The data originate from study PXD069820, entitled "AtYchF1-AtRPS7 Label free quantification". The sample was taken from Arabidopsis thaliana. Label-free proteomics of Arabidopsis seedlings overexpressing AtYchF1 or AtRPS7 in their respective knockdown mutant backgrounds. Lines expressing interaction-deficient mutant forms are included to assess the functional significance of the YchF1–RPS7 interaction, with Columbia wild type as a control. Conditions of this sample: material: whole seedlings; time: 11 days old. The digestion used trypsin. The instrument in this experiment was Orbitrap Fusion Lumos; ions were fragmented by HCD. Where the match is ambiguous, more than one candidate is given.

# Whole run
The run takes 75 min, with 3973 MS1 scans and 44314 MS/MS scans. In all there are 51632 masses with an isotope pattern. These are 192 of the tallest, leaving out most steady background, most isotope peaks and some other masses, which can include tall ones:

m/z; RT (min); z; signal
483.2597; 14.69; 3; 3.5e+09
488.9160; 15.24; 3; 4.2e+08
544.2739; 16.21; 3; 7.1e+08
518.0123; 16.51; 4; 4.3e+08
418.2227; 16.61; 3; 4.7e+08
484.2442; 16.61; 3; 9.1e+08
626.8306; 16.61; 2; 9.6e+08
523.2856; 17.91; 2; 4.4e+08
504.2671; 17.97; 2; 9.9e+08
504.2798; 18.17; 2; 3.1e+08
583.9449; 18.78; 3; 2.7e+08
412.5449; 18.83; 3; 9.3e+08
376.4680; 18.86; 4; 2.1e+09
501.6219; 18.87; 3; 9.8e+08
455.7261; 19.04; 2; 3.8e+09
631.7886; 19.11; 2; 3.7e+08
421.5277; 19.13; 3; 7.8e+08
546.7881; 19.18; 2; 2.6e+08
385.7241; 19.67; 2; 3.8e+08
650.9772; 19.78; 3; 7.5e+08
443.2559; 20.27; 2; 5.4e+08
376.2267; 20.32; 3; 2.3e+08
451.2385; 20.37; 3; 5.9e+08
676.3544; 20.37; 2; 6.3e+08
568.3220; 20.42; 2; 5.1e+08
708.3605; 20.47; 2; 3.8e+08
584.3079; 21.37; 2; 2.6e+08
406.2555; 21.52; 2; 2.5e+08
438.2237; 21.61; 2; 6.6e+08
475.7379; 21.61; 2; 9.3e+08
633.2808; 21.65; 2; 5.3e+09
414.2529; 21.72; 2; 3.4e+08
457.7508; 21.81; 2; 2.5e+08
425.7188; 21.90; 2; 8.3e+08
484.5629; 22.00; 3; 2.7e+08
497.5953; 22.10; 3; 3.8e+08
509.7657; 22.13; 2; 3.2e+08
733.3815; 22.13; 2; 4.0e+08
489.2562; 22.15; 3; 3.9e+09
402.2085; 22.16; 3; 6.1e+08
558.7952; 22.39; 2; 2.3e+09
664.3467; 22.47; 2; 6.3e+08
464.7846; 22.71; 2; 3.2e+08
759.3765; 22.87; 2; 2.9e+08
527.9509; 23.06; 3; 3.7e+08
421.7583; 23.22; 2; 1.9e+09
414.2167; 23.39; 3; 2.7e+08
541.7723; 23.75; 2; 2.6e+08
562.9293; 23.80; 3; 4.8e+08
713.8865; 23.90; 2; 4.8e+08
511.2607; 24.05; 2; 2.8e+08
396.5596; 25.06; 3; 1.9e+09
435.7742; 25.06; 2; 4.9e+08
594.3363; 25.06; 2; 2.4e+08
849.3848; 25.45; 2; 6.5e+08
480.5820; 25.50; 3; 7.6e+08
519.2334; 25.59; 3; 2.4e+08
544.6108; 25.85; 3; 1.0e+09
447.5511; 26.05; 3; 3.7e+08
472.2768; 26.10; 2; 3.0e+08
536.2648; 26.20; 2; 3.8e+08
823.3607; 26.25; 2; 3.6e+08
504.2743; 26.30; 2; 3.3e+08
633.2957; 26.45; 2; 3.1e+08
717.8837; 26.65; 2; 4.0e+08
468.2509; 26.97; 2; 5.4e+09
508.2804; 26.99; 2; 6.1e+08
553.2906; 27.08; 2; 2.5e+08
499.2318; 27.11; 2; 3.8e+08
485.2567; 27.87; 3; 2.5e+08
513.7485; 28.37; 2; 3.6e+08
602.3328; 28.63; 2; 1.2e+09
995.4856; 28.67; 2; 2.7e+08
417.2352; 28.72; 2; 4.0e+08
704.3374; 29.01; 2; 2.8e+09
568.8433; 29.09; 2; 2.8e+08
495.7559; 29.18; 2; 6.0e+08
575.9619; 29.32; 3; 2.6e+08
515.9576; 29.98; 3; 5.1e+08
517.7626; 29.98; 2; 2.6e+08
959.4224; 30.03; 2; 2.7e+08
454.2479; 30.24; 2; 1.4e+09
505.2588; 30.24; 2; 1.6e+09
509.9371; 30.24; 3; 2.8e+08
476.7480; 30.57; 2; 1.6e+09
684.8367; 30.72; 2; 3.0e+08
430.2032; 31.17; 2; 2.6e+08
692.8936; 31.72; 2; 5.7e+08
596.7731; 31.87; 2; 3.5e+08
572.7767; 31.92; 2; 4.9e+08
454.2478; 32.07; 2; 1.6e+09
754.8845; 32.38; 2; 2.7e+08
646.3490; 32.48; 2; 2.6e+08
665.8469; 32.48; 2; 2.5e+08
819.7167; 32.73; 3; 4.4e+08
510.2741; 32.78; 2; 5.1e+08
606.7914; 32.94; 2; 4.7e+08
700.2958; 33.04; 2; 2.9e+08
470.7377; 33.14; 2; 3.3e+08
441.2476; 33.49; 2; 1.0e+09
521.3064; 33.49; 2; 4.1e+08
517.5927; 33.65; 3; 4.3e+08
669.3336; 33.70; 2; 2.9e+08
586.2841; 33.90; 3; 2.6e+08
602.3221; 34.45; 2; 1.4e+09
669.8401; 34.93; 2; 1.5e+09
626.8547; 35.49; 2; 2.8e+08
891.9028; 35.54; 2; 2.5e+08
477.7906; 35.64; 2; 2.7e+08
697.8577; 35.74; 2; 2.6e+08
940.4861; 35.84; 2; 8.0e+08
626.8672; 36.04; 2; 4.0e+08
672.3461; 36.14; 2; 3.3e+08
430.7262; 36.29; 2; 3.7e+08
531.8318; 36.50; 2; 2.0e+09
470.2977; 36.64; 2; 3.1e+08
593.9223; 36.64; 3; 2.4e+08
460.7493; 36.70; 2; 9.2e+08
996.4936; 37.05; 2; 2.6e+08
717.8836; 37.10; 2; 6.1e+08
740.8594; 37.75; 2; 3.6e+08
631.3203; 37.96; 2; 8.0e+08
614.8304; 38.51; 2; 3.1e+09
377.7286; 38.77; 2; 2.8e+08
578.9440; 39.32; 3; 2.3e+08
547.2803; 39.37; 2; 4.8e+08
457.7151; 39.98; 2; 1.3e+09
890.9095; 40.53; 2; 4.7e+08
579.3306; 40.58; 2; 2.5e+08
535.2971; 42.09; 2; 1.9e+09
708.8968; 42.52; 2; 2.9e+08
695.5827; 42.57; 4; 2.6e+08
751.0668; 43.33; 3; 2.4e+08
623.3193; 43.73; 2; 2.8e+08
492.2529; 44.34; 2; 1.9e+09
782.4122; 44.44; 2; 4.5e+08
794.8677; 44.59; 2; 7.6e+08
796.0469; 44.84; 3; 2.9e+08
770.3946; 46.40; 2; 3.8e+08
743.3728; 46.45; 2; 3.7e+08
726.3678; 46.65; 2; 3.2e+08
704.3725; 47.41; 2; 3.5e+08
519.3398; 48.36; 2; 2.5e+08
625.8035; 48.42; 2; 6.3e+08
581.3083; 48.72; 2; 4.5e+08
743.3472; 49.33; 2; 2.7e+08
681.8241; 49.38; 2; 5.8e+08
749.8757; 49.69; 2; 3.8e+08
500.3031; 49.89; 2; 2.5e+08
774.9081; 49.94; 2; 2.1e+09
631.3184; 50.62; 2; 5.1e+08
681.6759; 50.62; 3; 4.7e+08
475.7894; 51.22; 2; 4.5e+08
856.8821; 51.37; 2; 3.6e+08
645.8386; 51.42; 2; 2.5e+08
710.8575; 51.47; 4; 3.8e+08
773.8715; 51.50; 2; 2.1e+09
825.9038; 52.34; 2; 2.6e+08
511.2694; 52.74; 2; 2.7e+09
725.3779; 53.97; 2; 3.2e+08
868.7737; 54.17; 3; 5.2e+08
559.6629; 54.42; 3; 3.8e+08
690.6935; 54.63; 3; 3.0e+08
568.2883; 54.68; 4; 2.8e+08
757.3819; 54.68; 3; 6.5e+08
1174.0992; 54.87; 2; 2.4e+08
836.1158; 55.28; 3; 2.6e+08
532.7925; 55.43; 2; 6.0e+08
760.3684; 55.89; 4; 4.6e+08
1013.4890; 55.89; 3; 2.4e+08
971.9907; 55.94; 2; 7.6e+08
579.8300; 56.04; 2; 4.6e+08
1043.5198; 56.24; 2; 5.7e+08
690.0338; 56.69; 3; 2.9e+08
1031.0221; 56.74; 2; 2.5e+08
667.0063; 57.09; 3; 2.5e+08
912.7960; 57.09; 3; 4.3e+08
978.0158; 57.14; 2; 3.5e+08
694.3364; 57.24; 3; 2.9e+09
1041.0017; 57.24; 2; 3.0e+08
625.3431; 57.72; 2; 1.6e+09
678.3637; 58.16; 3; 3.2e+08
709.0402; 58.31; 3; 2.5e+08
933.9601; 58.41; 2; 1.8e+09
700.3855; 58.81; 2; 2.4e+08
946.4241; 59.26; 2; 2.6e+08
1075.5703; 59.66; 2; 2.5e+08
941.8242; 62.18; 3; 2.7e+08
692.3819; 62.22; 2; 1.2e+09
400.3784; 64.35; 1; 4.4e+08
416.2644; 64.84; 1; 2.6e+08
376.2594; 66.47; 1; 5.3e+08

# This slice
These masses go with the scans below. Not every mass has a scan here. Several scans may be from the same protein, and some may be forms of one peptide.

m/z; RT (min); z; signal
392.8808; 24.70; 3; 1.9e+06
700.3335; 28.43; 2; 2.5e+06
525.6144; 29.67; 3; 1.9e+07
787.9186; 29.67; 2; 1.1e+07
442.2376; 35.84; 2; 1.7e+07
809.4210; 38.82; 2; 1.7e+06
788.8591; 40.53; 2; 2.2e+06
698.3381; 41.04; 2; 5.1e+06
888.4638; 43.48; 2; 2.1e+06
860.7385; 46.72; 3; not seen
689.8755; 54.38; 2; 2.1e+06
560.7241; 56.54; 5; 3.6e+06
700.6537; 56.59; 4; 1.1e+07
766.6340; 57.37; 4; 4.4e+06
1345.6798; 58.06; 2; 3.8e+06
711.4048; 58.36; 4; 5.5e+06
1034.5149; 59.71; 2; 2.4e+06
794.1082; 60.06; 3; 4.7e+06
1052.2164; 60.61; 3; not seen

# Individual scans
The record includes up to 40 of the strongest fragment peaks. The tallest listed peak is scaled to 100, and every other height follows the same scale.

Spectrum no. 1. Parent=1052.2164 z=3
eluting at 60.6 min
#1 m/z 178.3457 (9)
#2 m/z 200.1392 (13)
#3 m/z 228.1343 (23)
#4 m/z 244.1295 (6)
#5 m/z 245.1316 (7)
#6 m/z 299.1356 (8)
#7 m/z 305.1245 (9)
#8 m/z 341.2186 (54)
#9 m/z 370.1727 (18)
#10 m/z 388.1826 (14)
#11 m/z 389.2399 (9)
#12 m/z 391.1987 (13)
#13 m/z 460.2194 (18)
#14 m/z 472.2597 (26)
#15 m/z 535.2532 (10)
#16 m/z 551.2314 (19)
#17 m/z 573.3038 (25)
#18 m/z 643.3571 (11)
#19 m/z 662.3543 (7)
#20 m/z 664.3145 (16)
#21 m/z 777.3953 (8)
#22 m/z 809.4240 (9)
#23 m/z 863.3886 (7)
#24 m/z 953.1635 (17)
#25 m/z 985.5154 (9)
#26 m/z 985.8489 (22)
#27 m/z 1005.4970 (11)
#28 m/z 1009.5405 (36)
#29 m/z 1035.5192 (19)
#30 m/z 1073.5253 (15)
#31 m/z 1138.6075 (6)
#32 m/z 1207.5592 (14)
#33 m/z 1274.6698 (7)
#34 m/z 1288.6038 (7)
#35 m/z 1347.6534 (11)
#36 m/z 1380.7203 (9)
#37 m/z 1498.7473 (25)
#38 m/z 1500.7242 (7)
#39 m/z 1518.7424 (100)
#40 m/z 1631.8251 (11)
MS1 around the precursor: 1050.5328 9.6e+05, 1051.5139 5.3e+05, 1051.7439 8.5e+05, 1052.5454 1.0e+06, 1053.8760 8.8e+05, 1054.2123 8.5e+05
Call: QAPPPDC(cam)LLSSIGLPLRPGEPLC(cam)VFYTR at M+1
Assignment confidence: 0.50
Other candidates: something else - 0.50
Protein: Zinc finger CCCH domain-containing protein 33 (ZFN1, Q8GXX7), if the peptide is right
Fragment matches:
1274.6698  y22 2+
1380.7203  y24 2+
953.1635  y25 3+
985.5154  b19 2+

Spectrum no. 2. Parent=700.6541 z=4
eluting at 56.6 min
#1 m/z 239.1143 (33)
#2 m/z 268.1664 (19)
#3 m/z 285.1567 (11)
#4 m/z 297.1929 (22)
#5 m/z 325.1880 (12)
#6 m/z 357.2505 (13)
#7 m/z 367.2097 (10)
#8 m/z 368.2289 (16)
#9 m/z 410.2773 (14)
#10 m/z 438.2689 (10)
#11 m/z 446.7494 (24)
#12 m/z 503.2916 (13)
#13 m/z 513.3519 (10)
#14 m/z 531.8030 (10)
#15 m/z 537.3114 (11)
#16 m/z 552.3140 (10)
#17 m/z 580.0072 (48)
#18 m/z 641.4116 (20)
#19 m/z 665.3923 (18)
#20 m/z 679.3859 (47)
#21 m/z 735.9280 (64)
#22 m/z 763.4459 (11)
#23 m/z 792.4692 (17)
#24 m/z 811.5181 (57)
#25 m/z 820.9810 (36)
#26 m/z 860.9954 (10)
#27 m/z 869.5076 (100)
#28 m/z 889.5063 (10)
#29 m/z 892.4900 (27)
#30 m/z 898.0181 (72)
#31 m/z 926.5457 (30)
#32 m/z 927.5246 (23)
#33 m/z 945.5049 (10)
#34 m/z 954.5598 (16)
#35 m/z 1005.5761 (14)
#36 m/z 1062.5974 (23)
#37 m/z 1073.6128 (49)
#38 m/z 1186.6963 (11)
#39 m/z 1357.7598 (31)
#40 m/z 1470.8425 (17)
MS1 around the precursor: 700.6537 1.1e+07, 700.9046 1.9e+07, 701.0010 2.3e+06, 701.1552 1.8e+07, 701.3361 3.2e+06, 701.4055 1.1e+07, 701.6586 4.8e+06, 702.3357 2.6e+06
Call: THKPLSVELGPGILGNIFDGIQRPLK
Assignment confidence: 0.99
Protein: V-type proton ATPase catalytic subunit A (VHA-A, O23654)
Fragment matches:
357.2505  y3
513.3519  y4
641.4116  y5
811.5181  y7
926.5457  y8
1073.6128  y9
537.3114  y9 2+
1186.6963  y10
1357.7598  y12
679.3859  y12 2+
1470.8425  y13
735.9280  y13 2+
792.4692  y14 2+
820.9810  y15 2+
869.5076  y16 2+
580.0072  y16 3+
898.0181  y17 2+
954.5598  y18 2+
239.1143  b2
367.2097  b3
763.4459  b7
892.4900  b8
446.7494  b8 2+
1005.5761  b9
503.2916  b9 2+
1062.5974  b10
531.8030  b10 2+
860.9954  y16-NH3 2+
889.5063  y17-NH3 2+
268.1664  int(LGP)
285.1567  int(LGN)
325.1880  int(LGPG)
438.2689  int(PGILG)
552.3140  int(PGILGN)

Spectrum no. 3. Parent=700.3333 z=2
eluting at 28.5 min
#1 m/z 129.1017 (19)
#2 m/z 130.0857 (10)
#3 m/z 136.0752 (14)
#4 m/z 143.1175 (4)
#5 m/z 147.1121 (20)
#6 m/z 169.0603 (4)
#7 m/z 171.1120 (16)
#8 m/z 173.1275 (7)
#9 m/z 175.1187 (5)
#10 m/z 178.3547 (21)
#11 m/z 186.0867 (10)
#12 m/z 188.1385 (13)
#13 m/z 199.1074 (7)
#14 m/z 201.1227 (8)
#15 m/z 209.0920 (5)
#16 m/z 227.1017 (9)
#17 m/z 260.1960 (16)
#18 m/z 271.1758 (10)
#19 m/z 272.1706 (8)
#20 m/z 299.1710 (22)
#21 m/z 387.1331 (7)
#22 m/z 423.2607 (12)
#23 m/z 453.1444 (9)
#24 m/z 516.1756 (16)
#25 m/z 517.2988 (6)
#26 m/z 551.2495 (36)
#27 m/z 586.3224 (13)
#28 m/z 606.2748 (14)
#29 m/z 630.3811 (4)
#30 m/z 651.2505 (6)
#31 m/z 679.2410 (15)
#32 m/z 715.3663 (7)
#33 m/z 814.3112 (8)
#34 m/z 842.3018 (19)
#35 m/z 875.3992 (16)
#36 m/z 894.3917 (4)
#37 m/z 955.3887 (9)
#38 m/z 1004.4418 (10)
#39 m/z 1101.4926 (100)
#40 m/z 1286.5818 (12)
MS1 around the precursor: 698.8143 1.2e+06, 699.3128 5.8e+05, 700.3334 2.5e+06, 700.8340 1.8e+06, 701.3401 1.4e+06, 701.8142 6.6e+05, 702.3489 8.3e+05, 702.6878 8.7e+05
Call: IGQPEC(cam)EYYLK
Assignment confidence: 0.99
Protein: Zinc finger CCCH domain-containing protein 33 (ZFN1, Q8GXX7)
Fragment matches:
147.1121  y1
260.1960  y2
423.2607  y3
586.3224  y4
715.3663  y5
875.3992  y6
1004.4418  y7
1101.4926  y8
551.2495  y8 2+
1286.5818  y10
171.1120  b2
299.1710  b3
129.1017  y1-H2O
130.0857  y1-NH3
606.2748  y9-H2O 2+
143.1175  a2
271.1758  a3
186.0867  int(GQ)
199.1074  int(PE-CO)
209.0920  int(PE-H2O)
227.1017  int(PE)
387.1331  int(PEC(cam))
453.1444  int(C(cam)EY)
516.1756  int(PEC(cam)E)
679.2410  int(PEC(cam)EY)
842.3018  int(PEC(cam)EYY)
136.0752  imm(Y)

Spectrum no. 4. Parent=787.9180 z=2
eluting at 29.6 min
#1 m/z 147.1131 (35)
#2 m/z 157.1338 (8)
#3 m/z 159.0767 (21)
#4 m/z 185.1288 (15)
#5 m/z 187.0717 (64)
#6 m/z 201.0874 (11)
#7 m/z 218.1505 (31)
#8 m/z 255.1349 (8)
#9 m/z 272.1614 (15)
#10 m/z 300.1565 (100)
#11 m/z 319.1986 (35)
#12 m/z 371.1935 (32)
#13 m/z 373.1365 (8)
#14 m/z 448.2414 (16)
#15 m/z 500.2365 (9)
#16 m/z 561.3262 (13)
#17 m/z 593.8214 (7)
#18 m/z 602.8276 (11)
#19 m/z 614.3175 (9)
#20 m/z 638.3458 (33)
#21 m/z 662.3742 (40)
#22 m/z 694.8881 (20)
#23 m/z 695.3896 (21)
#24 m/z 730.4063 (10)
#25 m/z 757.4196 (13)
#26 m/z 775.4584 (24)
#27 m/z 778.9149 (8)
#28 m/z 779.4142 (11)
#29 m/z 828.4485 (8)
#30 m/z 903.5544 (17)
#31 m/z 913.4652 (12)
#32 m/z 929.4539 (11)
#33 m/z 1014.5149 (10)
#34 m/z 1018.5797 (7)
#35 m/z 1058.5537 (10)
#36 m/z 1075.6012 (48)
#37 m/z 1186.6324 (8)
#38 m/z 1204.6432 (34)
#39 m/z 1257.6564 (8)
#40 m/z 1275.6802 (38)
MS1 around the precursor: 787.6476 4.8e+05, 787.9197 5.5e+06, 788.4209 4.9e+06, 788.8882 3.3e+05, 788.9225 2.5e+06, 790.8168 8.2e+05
Call: DALAEGDKITLETAK
Assignment confidence: 0.99
Protein: V-type proton ATPase catalytic subunit A (VHA-A, O23654)
Fragment matches:
147.1131  y1
218.1505  y2
319.1986  y3
448.2414  y4
561.3262  y5
662.3742  y6
775.4584  y7
903.5544  y8
1018.5797  y9
1075.6012  y10
1204.6432  y11
602.8276  y11 2+
1275.6802  y12
638.3458  y12 2+
694.8881  y13 2+
730.4063  y14 2+
187.0717  b2
300.1565  b3
371.1935  b4
500.2365  b5
913.4652  b9
1014.5149  b10
1186.6324  y11-H2O
593.8214  y11-H2O 2+
159.0767  a2
272.1614  a3
778.9149  precursor-H2O 2+
157.1338  int(AL-CO)
185.1288  int(AL)
201.0874  int(AE)
373.1365  int(AEGD)
695.3896  y13 2+ iso1
779.4142  precursor-H2O 2+ iso1

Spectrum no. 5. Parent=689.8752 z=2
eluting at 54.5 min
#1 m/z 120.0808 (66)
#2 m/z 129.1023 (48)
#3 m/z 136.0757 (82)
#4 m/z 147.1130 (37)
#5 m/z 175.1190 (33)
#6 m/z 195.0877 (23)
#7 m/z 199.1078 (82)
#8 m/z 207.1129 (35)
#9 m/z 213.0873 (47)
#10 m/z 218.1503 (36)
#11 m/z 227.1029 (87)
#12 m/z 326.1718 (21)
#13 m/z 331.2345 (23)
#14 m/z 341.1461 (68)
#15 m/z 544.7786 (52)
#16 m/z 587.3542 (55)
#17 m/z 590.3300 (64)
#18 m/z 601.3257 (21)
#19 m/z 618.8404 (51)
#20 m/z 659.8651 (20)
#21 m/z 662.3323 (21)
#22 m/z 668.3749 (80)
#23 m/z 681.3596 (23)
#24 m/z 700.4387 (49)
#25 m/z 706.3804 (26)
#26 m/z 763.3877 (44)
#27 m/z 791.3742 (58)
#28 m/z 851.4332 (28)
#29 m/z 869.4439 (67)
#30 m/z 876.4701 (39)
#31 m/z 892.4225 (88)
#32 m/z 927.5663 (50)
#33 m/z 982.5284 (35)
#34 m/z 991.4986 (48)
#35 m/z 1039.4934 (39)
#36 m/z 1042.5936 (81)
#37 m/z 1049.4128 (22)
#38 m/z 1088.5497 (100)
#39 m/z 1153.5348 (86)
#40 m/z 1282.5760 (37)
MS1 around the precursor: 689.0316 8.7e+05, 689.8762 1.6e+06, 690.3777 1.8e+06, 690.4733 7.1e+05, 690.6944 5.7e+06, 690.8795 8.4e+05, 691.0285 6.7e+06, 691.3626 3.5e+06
Call: (carb)-VGHDNLIGEIIR
Assignment confidence: 0.75
Other candidates: something else - 0.25
Protein: V-type proton ATPase catalytic subunit A (VHA-A, O23654), if the peptide is right
Fragment matches:
175.1190  y1
587.3542  y5
700.4387  y6
927.5663  y8
1042.5936  y9
590.3300  y10 2+
618.8404  y11 2+
681.3596  precursor-NH3 2+

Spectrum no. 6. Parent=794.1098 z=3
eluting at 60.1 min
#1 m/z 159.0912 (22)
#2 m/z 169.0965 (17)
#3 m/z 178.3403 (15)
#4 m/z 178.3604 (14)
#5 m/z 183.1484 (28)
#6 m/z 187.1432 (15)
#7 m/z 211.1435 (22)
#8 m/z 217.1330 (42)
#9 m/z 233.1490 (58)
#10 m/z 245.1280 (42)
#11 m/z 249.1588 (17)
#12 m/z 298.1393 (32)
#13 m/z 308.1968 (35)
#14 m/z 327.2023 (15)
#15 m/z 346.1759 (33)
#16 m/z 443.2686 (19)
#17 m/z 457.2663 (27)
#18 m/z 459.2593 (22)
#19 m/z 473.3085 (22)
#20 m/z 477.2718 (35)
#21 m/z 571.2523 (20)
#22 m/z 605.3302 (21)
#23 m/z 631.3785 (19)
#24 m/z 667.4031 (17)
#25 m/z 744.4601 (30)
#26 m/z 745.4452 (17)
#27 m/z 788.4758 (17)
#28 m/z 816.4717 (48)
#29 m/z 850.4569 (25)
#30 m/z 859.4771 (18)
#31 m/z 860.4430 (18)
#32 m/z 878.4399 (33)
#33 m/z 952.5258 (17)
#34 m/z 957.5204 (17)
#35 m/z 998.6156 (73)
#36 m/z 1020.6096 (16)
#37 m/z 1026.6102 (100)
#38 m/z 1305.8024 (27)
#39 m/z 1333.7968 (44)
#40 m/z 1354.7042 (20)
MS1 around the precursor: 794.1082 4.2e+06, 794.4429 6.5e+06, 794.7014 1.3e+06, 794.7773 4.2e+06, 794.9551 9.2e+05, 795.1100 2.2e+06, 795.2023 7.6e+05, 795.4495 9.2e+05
Call: RKPTVYAPLPPLPAEWSPFTL
Assignment confidence: 0.90
Protein: Large ribosomal subunit protein cL38 (PSRP6, Q9FKP0)
Fragment matches:
233.1490  y2
477.2718  y4
1354.7042  y12
816.4717  b7
457.2663  b8 2+
1026.6102  b9
1333.7968  b12
667.4031  b12 2+
952.5258  b17 2+
459.2593  y4-H2O
788.4758  a7
998.6156  a9
1305.8024  a12
298.1393  int(PAE)
308.1968  int(PLP)
327.2023  int(KPT)
346.1759  int(PFT)
571.2523  int(PAEWS)
605.3302  int(PPLPAE)
159.0912  imm(W)

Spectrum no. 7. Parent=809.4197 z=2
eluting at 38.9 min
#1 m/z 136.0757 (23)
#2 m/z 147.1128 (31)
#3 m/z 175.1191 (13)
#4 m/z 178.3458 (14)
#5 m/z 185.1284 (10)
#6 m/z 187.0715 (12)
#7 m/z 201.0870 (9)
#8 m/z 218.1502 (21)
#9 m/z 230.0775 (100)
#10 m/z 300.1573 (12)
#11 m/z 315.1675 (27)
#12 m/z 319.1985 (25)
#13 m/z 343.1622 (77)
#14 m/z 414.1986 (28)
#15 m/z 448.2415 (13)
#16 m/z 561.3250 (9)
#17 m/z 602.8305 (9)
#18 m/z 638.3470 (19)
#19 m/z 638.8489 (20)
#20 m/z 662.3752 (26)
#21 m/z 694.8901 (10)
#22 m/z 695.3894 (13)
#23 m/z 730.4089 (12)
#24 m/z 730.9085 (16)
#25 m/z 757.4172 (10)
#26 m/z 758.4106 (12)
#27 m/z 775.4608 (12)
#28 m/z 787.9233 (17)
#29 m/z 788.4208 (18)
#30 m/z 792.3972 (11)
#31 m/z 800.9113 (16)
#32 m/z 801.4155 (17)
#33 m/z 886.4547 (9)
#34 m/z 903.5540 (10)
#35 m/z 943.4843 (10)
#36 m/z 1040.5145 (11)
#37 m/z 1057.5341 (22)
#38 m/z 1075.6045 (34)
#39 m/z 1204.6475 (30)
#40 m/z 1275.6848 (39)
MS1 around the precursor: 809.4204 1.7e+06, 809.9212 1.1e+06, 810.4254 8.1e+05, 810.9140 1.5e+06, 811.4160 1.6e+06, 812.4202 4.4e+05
Against scan 4, the neutral mass is about 43.00 Da heavier. Recurring here: that scan's y8, y10, y11, y11 2+, y12, y12 2+, y13 2+ and y14 2+. Moved by the same mass: scan 4's b2 to 230.0775, b3 to 343.1622, b4 to 414.1986.
Call: (carb)-DALAEGDKITLETAK
Assignment confidence: 0.90
Protein: V-type proton ATPase catalytic subunit A (VHA-A, O23654)
Fragment matches:
147.1128  y1
218.1502  y2
319.1985  y3
448.2415  y4
561.3250  y5
662.3752  y6
775.4608  y7
903.5540  y8
1075.6045  y10
1204.6475  y11
602.8305  y11 2+
1275.6848  y12
638.3470  y12 2+
694.8901  y13 2+
730.4089  y14 2+
230.0775  b2
343.1622  b3
414.1986  b4
315.1675  a3
800.9113  precursor-NH3 2+
185.1284  int(AL)
187.0715  int(EG)
201.0870  int(AE)
638.8489  y12 2+ iso1
695.3894  y13 2+ iso1
730.9085  y14 2+ iso1
801.4155  precursor-NH3 2+ iso1

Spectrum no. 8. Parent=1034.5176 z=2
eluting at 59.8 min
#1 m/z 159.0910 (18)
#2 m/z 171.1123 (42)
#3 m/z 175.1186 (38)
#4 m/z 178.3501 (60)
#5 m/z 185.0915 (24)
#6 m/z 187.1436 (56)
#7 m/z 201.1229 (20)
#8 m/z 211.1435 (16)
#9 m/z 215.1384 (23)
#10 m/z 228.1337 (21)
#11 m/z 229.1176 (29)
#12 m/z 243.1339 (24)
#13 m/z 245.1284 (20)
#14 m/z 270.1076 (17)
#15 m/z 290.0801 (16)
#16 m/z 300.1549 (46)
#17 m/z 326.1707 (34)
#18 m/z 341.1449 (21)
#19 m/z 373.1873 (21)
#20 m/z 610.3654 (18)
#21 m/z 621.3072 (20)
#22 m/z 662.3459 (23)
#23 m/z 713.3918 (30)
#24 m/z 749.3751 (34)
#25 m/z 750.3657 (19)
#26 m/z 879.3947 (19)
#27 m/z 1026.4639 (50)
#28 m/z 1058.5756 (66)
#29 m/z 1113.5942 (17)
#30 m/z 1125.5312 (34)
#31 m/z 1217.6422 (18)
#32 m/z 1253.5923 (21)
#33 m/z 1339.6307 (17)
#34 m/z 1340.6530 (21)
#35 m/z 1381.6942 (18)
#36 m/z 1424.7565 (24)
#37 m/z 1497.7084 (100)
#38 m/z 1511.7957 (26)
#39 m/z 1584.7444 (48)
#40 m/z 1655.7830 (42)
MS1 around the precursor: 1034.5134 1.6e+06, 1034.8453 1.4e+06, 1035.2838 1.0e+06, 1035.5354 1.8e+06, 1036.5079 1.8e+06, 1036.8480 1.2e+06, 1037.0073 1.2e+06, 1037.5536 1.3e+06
Call: GIEIASPFQVFEEGNQFR
Assignment confidence: 0.90
Protein: Protein argonaute 4 (AGO4, Q9ZVD5)
Fragment matches:
175.1186  y1
621.3072  y5
879.3947  y7
1026.4639  y8
1125.5312  y9
1253.5923  y10
1497.7084  y12
1584.7444  y13
1655.7830  y14
171.1123  b2
300.1549  b3
373.1873  int(PFQ)

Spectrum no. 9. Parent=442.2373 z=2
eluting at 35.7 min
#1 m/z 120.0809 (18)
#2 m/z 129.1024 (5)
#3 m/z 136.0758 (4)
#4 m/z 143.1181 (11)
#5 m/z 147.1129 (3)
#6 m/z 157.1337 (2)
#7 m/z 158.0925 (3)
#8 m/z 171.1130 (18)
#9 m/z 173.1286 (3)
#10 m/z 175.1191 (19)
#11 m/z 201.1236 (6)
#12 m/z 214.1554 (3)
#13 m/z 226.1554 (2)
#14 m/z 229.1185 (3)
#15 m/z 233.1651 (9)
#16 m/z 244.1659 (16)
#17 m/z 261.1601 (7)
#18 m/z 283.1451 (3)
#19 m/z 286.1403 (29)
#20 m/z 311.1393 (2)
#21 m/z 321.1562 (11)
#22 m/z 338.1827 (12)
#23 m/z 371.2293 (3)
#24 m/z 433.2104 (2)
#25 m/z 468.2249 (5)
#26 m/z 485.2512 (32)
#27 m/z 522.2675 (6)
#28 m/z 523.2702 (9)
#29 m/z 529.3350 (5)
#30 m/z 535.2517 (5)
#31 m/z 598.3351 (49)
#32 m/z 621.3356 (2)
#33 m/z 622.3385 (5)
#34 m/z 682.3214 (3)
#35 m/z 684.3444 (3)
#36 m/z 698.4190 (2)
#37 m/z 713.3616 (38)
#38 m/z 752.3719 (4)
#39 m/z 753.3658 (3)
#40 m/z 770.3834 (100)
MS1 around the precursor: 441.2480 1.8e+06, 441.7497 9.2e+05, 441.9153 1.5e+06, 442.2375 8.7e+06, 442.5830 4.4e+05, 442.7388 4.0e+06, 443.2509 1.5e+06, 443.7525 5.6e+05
Call: LGDLFYR
Assignment confidence: 0.99
Protein: V-type proton ATPase catalytic subunit A (VHA-A, O23654)
Fragment matches:
175.1191  y1
338.1827  y2
485.2512  y3
598.3351  y4
713.3616  y5
770.3834  y6
171.1130  b2
286.1403  b3
158.0925  y1-NH3
321.1562  y2-NH3
468.2249  y3-NH3
752.3719  y6-H2O
143.1181  a2
201.1236  int(DL-CO)
229.1185  int(DL)
233.1651  int(LF-CO)
261.1601  int(LF)
283.1451  int(FY-CO)
311.1393  int(FY)
433.2104  int(GDLF)
120.0809  imm(F)
136.0758  imm(Y)

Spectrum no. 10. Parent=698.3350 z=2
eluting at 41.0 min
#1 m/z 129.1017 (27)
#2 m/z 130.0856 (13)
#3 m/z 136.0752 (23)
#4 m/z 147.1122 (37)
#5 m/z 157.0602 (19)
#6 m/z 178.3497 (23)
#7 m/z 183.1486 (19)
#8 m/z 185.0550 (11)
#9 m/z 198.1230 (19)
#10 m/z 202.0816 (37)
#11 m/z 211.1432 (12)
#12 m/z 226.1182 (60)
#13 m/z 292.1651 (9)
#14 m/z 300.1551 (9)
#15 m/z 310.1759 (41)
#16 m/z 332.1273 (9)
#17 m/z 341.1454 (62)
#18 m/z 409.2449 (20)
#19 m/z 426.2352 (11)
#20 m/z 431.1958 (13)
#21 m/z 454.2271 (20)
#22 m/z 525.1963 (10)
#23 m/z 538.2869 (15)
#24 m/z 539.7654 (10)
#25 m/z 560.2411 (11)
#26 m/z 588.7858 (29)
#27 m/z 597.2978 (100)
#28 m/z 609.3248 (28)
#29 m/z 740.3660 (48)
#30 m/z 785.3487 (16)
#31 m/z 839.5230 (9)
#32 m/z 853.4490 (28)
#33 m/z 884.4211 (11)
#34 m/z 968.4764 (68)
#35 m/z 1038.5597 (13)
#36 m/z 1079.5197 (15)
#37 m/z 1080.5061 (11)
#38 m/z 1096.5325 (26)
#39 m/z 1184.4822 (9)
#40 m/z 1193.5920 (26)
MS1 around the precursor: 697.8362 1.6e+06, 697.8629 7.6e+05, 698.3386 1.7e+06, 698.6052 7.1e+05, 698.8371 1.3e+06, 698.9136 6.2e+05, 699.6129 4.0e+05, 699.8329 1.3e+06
Call: SNPQDIMAEVYK at M+1
Assignment confidence: 0.90
Protein: Cathepsin B-like protease 3 (CATHB3, Q94K85)
Fragment matches:
147.1122  y1
310.1759  y2
409.2449  y3
538.2869  y4
609.3248  y5
740.3660  y6
853.4490  y7
968.4764  y8
1096.5325  y9
1193.5920  y10
597.2978  y10 2+
202.0816  b2
129.1017  y1-H2O
130.0856  y1-NH3
292.1651  y2-H2O
539.7654  y9-H2O 2+
588.7858  y10-NH3 2+
185.0550  b2-NH3
525.1963  b5-NH3
198.1230  int(PQ-CO)
226.1182  int(PQ)
300.1551  int(AEV)
332.1273  int(MAE)
341.1454  int(PQD)
431.1958  int(DIMA)
454.2271  int(PQDI)
136.0752  imm(Y)

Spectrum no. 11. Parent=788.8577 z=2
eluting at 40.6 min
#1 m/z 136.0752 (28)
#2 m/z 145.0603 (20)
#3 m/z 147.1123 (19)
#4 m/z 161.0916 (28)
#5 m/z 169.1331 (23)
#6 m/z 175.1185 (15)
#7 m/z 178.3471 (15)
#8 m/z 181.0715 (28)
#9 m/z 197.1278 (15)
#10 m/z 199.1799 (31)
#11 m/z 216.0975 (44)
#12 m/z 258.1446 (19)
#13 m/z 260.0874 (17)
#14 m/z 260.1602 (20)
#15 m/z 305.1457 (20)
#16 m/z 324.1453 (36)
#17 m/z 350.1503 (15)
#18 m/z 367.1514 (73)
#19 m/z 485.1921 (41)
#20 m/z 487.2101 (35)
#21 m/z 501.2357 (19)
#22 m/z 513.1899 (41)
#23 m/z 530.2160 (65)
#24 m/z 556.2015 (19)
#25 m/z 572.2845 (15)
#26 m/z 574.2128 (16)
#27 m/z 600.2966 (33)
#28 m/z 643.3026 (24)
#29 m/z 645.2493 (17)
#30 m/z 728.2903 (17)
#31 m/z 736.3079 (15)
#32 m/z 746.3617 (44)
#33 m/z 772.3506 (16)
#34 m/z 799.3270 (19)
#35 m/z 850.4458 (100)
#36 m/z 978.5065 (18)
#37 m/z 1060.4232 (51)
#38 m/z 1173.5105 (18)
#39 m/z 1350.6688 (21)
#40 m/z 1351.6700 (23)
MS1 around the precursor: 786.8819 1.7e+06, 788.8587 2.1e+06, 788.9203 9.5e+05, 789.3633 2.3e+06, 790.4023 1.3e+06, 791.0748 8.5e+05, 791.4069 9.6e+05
Call: ASDDGGAATAAGDLVSGAA
Assignment confidence: 0.90
Protein: Large ribosomal subunit protein cL38 (PSRP6, Q9FKP0)
Fragment matches:
161.0916  y2
305.1457  y4
574.2128  b7
645.2493  b8
1060.4232  b13
1173.5105  b14
556.2015  b7-H2O
728.2903  b9-H2O
799.3270  b10-H2O

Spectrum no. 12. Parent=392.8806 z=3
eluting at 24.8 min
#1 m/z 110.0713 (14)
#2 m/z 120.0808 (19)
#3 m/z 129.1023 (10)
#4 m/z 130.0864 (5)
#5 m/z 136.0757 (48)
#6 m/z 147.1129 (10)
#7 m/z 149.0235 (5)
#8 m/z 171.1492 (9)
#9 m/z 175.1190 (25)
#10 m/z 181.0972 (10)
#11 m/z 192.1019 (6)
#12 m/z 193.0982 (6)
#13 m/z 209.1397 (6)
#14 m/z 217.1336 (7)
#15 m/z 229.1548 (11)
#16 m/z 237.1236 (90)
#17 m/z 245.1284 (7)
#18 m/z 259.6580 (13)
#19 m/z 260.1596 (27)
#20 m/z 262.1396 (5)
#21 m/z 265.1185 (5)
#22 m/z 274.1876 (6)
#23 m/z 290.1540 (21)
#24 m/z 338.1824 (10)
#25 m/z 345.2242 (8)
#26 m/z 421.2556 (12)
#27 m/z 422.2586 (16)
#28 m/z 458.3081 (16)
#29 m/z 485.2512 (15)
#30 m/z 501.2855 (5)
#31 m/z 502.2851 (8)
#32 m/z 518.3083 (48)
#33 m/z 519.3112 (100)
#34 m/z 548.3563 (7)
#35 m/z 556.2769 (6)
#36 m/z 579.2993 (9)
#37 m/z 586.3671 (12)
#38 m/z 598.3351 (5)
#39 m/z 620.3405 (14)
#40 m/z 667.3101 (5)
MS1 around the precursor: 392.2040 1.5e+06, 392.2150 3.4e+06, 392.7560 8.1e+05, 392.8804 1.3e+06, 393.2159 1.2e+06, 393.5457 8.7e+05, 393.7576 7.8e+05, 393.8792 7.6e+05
Against scan 9, the neutral mass is about 293.16 Da heavier. Shared peaks include that scan's y1, y2, y3 and y4. Shifted by that mass: scan 9's b3 to 579.2993 (b5 here).
Call: HRLGDLFYR
Assignment confidence: 0.99
Protein: V-type proton ATPase catalytic subunit A (VHA-A, O23654)
Fragment matches:
175.1190  y1
338.1824  y2
485.2512  y3
598.3351  y4
579.2993  b5
290.1540  b5 2+
110.0713  imm(H)
120.0808  imm(F)
136.0757  imm(Y)

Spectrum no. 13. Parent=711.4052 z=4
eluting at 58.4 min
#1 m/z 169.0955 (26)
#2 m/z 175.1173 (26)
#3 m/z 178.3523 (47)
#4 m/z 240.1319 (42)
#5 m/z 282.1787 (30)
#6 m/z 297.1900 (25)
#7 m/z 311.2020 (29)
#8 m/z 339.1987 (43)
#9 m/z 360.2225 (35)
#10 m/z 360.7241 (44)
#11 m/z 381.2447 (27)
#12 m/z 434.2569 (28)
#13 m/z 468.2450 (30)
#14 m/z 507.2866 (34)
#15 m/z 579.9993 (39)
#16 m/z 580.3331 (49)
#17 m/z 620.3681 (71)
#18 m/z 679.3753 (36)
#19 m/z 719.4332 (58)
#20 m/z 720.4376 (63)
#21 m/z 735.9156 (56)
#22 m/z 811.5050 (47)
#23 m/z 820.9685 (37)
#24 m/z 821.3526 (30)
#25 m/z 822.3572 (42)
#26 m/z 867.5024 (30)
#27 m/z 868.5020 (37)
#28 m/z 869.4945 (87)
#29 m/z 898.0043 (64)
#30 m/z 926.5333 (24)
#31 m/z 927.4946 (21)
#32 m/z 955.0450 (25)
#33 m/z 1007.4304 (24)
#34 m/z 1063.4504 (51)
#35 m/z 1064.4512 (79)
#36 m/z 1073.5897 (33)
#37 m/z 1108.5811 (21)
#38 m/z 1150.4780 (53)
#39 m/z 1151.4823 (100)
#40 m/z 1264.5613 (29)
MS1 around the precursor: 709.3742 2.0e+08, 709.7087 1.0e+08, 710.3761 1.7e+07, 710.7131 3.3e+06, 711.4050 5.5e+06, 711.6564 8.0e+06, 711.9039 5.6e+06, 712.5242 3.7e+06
Call: (carb)-THKPLSVELGPGILGNIFDGIQRPLK
Assignment confidence: 0.25
Other candidates: THK(carb)PLSVELGPGILGNIFDGIQRPLK - 0.05; something else - 0.70
Protein: V-type proton ATPase catalytic subunit A (VHA-A, O23654), if the peptide is right
Fragment matches, taking the likeliest candidate:
811.5050  y7
926.5333  y8
1073.5897  y9
679.3753  y12 2+
735.9156  y13 2+
820.9685  y15 2+
869.4945  y16 2+
579.9993  y16 3+
898.0043  y17 2+
468.2450  b8 2+
381.2447  int(PGIL)
580.3331  y16 3+ iso1

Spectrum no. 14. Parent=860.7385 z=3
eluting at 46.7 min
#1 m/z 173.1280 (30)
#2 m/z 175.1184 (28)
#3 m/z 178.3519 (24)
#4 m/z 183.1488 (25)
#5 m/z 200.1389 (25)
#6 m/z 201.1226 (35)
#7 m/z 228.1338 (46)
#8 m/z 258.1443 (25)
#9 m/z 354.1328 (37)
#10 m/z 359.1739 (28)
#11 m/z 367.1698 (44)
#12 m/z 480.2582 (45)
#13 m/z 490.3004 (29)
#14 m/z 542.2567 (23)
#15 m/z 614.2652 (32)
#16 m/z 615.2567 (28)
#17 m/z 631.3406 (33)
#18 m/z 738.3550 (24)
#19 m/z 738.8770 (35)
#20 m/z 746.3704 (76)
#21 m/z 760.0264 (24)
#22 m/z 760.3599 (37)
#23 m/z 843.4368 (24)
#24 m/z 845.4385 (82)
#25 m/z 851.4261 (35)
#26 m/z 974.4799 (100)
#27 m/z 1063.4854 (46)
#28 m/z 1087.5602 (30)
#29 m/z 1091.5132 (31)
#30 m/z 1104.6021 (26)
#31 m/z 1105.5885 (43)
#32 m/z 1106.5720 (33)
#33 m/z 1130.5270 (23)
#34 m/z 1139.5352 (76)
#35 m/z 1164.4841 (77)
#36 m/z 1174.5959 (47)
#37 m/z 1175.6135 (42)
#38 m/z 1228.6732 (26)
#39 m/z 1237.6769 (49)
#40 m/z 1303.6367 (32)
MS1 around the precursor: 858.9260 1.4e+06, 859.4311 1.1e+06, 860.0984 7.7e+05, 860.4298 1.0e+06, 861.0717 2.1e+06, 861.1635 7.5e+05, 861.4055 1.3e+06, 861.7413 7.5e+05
Call: FKDC(cam)PLC(cam)GADIESIEVDENLQK
Assignment confidence: 0.90
Protein: Protein NCA1 (NCA1, Q9M2V1)
Fragment matches:
631.3406  y5
746.3704  y6
845.4385  y7
974.4799  y8
1087.5602  y9
1174.5959  y10
1303.6367  y11
1164.4841  b10
258.1443  y2-NH3
614.2652  int(PLC(cam)GAD)

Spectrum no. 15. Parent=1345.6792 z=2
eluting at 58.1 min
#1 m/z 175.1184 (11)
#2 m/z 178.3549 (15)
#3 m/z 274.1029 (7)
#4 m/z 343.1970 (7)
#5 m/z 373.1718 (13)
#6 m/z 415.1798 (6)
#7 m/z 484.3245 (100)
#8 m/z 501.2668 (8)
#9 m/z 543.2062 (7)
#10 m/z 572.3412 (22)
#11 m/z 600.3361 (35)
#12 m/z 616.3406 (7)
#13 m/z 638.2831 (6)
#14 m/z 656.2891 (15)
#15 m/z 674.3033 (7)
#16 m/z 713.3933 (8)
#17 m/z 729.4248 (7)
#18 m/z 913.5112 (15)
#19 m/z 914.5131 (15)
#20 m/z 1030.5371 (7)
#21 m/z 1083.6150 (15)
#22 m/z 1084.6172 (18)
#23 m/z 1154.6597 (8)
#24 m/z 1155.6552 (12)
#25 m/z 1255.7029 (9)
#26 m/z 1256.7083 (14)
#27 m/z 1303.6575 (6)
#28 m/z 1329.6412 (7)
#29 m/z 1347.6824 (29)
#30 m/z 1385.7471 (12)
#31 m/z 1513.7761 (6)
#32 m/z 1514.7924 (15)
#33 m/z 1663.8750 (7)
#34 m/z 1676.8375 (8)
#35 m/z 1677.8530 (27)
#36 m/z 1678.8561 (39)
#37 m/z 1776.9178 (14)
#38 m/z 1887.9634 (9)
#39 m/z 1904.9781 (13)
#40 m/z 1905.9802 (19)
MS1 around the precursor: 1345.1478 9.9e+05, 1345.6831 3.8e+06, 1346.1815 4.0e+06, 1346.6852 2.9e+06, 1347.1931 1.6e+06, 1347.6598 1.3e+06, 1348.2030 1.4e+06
Call: LEGDSATIQVYEETAGLTVNDPVLR
Assignment confidence: 0.90
Protein: V-type proton ATPase catalytic subunit A (VHA-A, O23654)
Fragment matches:
175.1184  y1
484.3245  y4
713.3933  y6
913.5112  y8
1083.6150  y10
1154.6597  y11
1255.7029  y12
1513.7761  y14
1676.8375  y15
415.1798  b4
674.3033  b7
656.2891  b7-H2O
274.1029  int(DSA)
343.1970  int(TIQ)
914.5131  y8 iso1
1084.6172  y10 iso1
1256.7083  y12 iso1

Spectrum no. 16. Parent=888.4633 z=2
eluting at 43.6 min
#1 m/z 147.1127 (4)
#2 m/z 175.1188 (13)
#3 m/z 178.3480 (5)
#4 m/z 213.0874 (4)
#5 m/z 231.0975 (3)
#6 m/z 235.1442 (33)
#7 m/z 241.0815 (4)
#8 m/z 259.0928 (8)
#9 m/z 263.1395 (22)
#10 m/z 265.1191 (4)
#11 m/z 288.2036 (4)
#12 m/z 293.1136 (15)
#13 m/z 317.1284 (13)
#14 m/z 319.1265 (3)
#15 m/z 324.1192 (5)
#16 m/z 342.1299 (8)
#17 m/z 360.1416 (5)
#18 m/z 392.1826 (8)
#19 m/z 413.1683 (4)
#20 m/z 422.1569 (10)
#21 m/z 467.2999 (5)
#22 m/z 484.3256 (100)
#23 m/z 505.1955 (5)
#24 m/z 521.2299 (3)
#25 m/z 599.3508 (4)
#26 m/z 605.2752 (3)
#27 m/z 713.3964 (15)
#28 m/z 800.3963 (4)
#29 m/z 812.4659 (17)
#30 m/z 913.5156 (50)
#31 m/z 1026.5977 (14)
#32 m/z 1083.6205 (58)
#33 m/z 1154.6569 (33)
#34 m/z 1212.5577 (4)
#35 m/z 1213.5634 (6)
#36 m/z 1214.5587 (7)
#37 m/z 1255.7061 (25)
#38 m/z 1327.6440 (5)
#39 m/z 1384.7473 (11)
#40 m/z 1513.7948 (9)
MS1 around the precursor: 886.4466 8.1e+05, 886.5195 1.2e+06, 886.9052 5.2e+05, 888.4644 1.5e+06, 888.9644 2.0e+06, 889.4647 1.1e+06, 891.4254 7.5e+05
Compared with scan 15, this peptide measures about 914.43 Da lighter. The peaks in common include scan 15's y1, y4, y6, y8, y10, y11, y12 and y14.
Call: VYEETAGLTVNDPVLR
Assignment confidence: 0.99
Protein: V-type proton ATPase catalytic subunit A (VHA-A, O23654)
Fragment matches:
175.1188  y1
288.2036  y2
484.3256  y4
599.3508  y5
713.3964  y6
812.4659  y7
913.5156  y8
1026.5977  y9
1083.6205  y10
1154.6569  y11
1255.7061  y12
1384.7473  y13
1513.7948  y14
263.1395  b2
392.1826  b3
521.2299  b4
467.2999  y4-NH3
235.1442  a2
213.0874  int(DP)
231.0975  int(ET)
241.0815  int(EE-H2O)
259.0928  int(EE)
265.1191  int(YE-CO)
293.1136  int(YE)
342.1299  int(EET-H2O)
360.1416  int(EET)
422.1569  int(YEE)

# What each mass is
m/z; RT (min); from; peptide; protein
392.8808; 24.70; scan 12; HRLGDLFYR; VHA-A
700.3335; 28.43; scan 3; IGQPEC(cam)EYYLK; ZFN1
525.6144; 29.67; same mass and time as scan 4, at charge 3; DALAEGDKITLETAK; VHA-A
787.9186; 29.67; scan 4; DALAEGDKITLETAK; VHA-A
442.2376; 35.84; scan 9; LGDLFYR; VHA-A
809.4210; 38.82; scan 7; (carb)-DALAEGDKITLETAK; VHA-A
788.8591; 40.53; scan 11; ASDDGGAATAAGDLVSGAA; PSRP6
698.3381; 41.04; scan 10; SNPQDIMAEVYK at M+1; CATHB3
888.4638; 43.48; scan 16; VYEETAGLTVNDPVLR; VHA-A
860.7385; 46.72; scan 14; FKDC(cam)PLC(cam)GADIESIEVDENLQK; NCA1
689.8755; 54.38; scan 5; (carb)-VGHDNLIGEIIR (uncertain); VHA-A, if the peptide is right
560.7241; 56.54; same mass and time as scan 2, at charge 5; THKPLSVELGPGILGNIFDGIQRPLK; VHA-A
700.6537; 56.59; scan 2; THKPLSVELGPGILGNIFDGIQRPLK; VHA-A
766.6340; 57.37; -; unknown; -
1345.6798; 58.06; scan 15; LEGDSATIQVYEETAGLTVNDPVLR; VHA-A
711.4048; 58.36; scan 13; (carb)-THKPLSVELGPGILGNIFDGIQRPLK (only a guess); VHA-A, if the peptide is right
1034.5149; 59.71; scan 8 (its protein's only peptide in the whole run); GIEIASPFQVFEEGNQFR; AGO4 (rests on one peptide)
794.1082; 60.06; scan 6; RKPTVYAPLPPLPAEWSPFTL; PSRP6
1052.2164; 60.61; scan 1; QAPPPDC(cam)LLSSIGLPLRPGEPLC(cam)VFYTR at M+1 (only a guess); ZFN1, if the peptide is right

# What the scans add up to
- Scans 2, 4, 7, 9, 12, 15 and 16: 6 peptides of V-type proton ATPase catalytic subunit A (VHA-A, O23654). These scans cover residues 60-110, 502-516 and 576-584 of its 623 residues. Scans 5 and 13 may belong here too.
- Scans 6 and 11: 2 peptides of Large ribosomal subunit protein cL38 (PSRP6, Q9FKP0). These scans cover residues 67-106 of its 106 residues.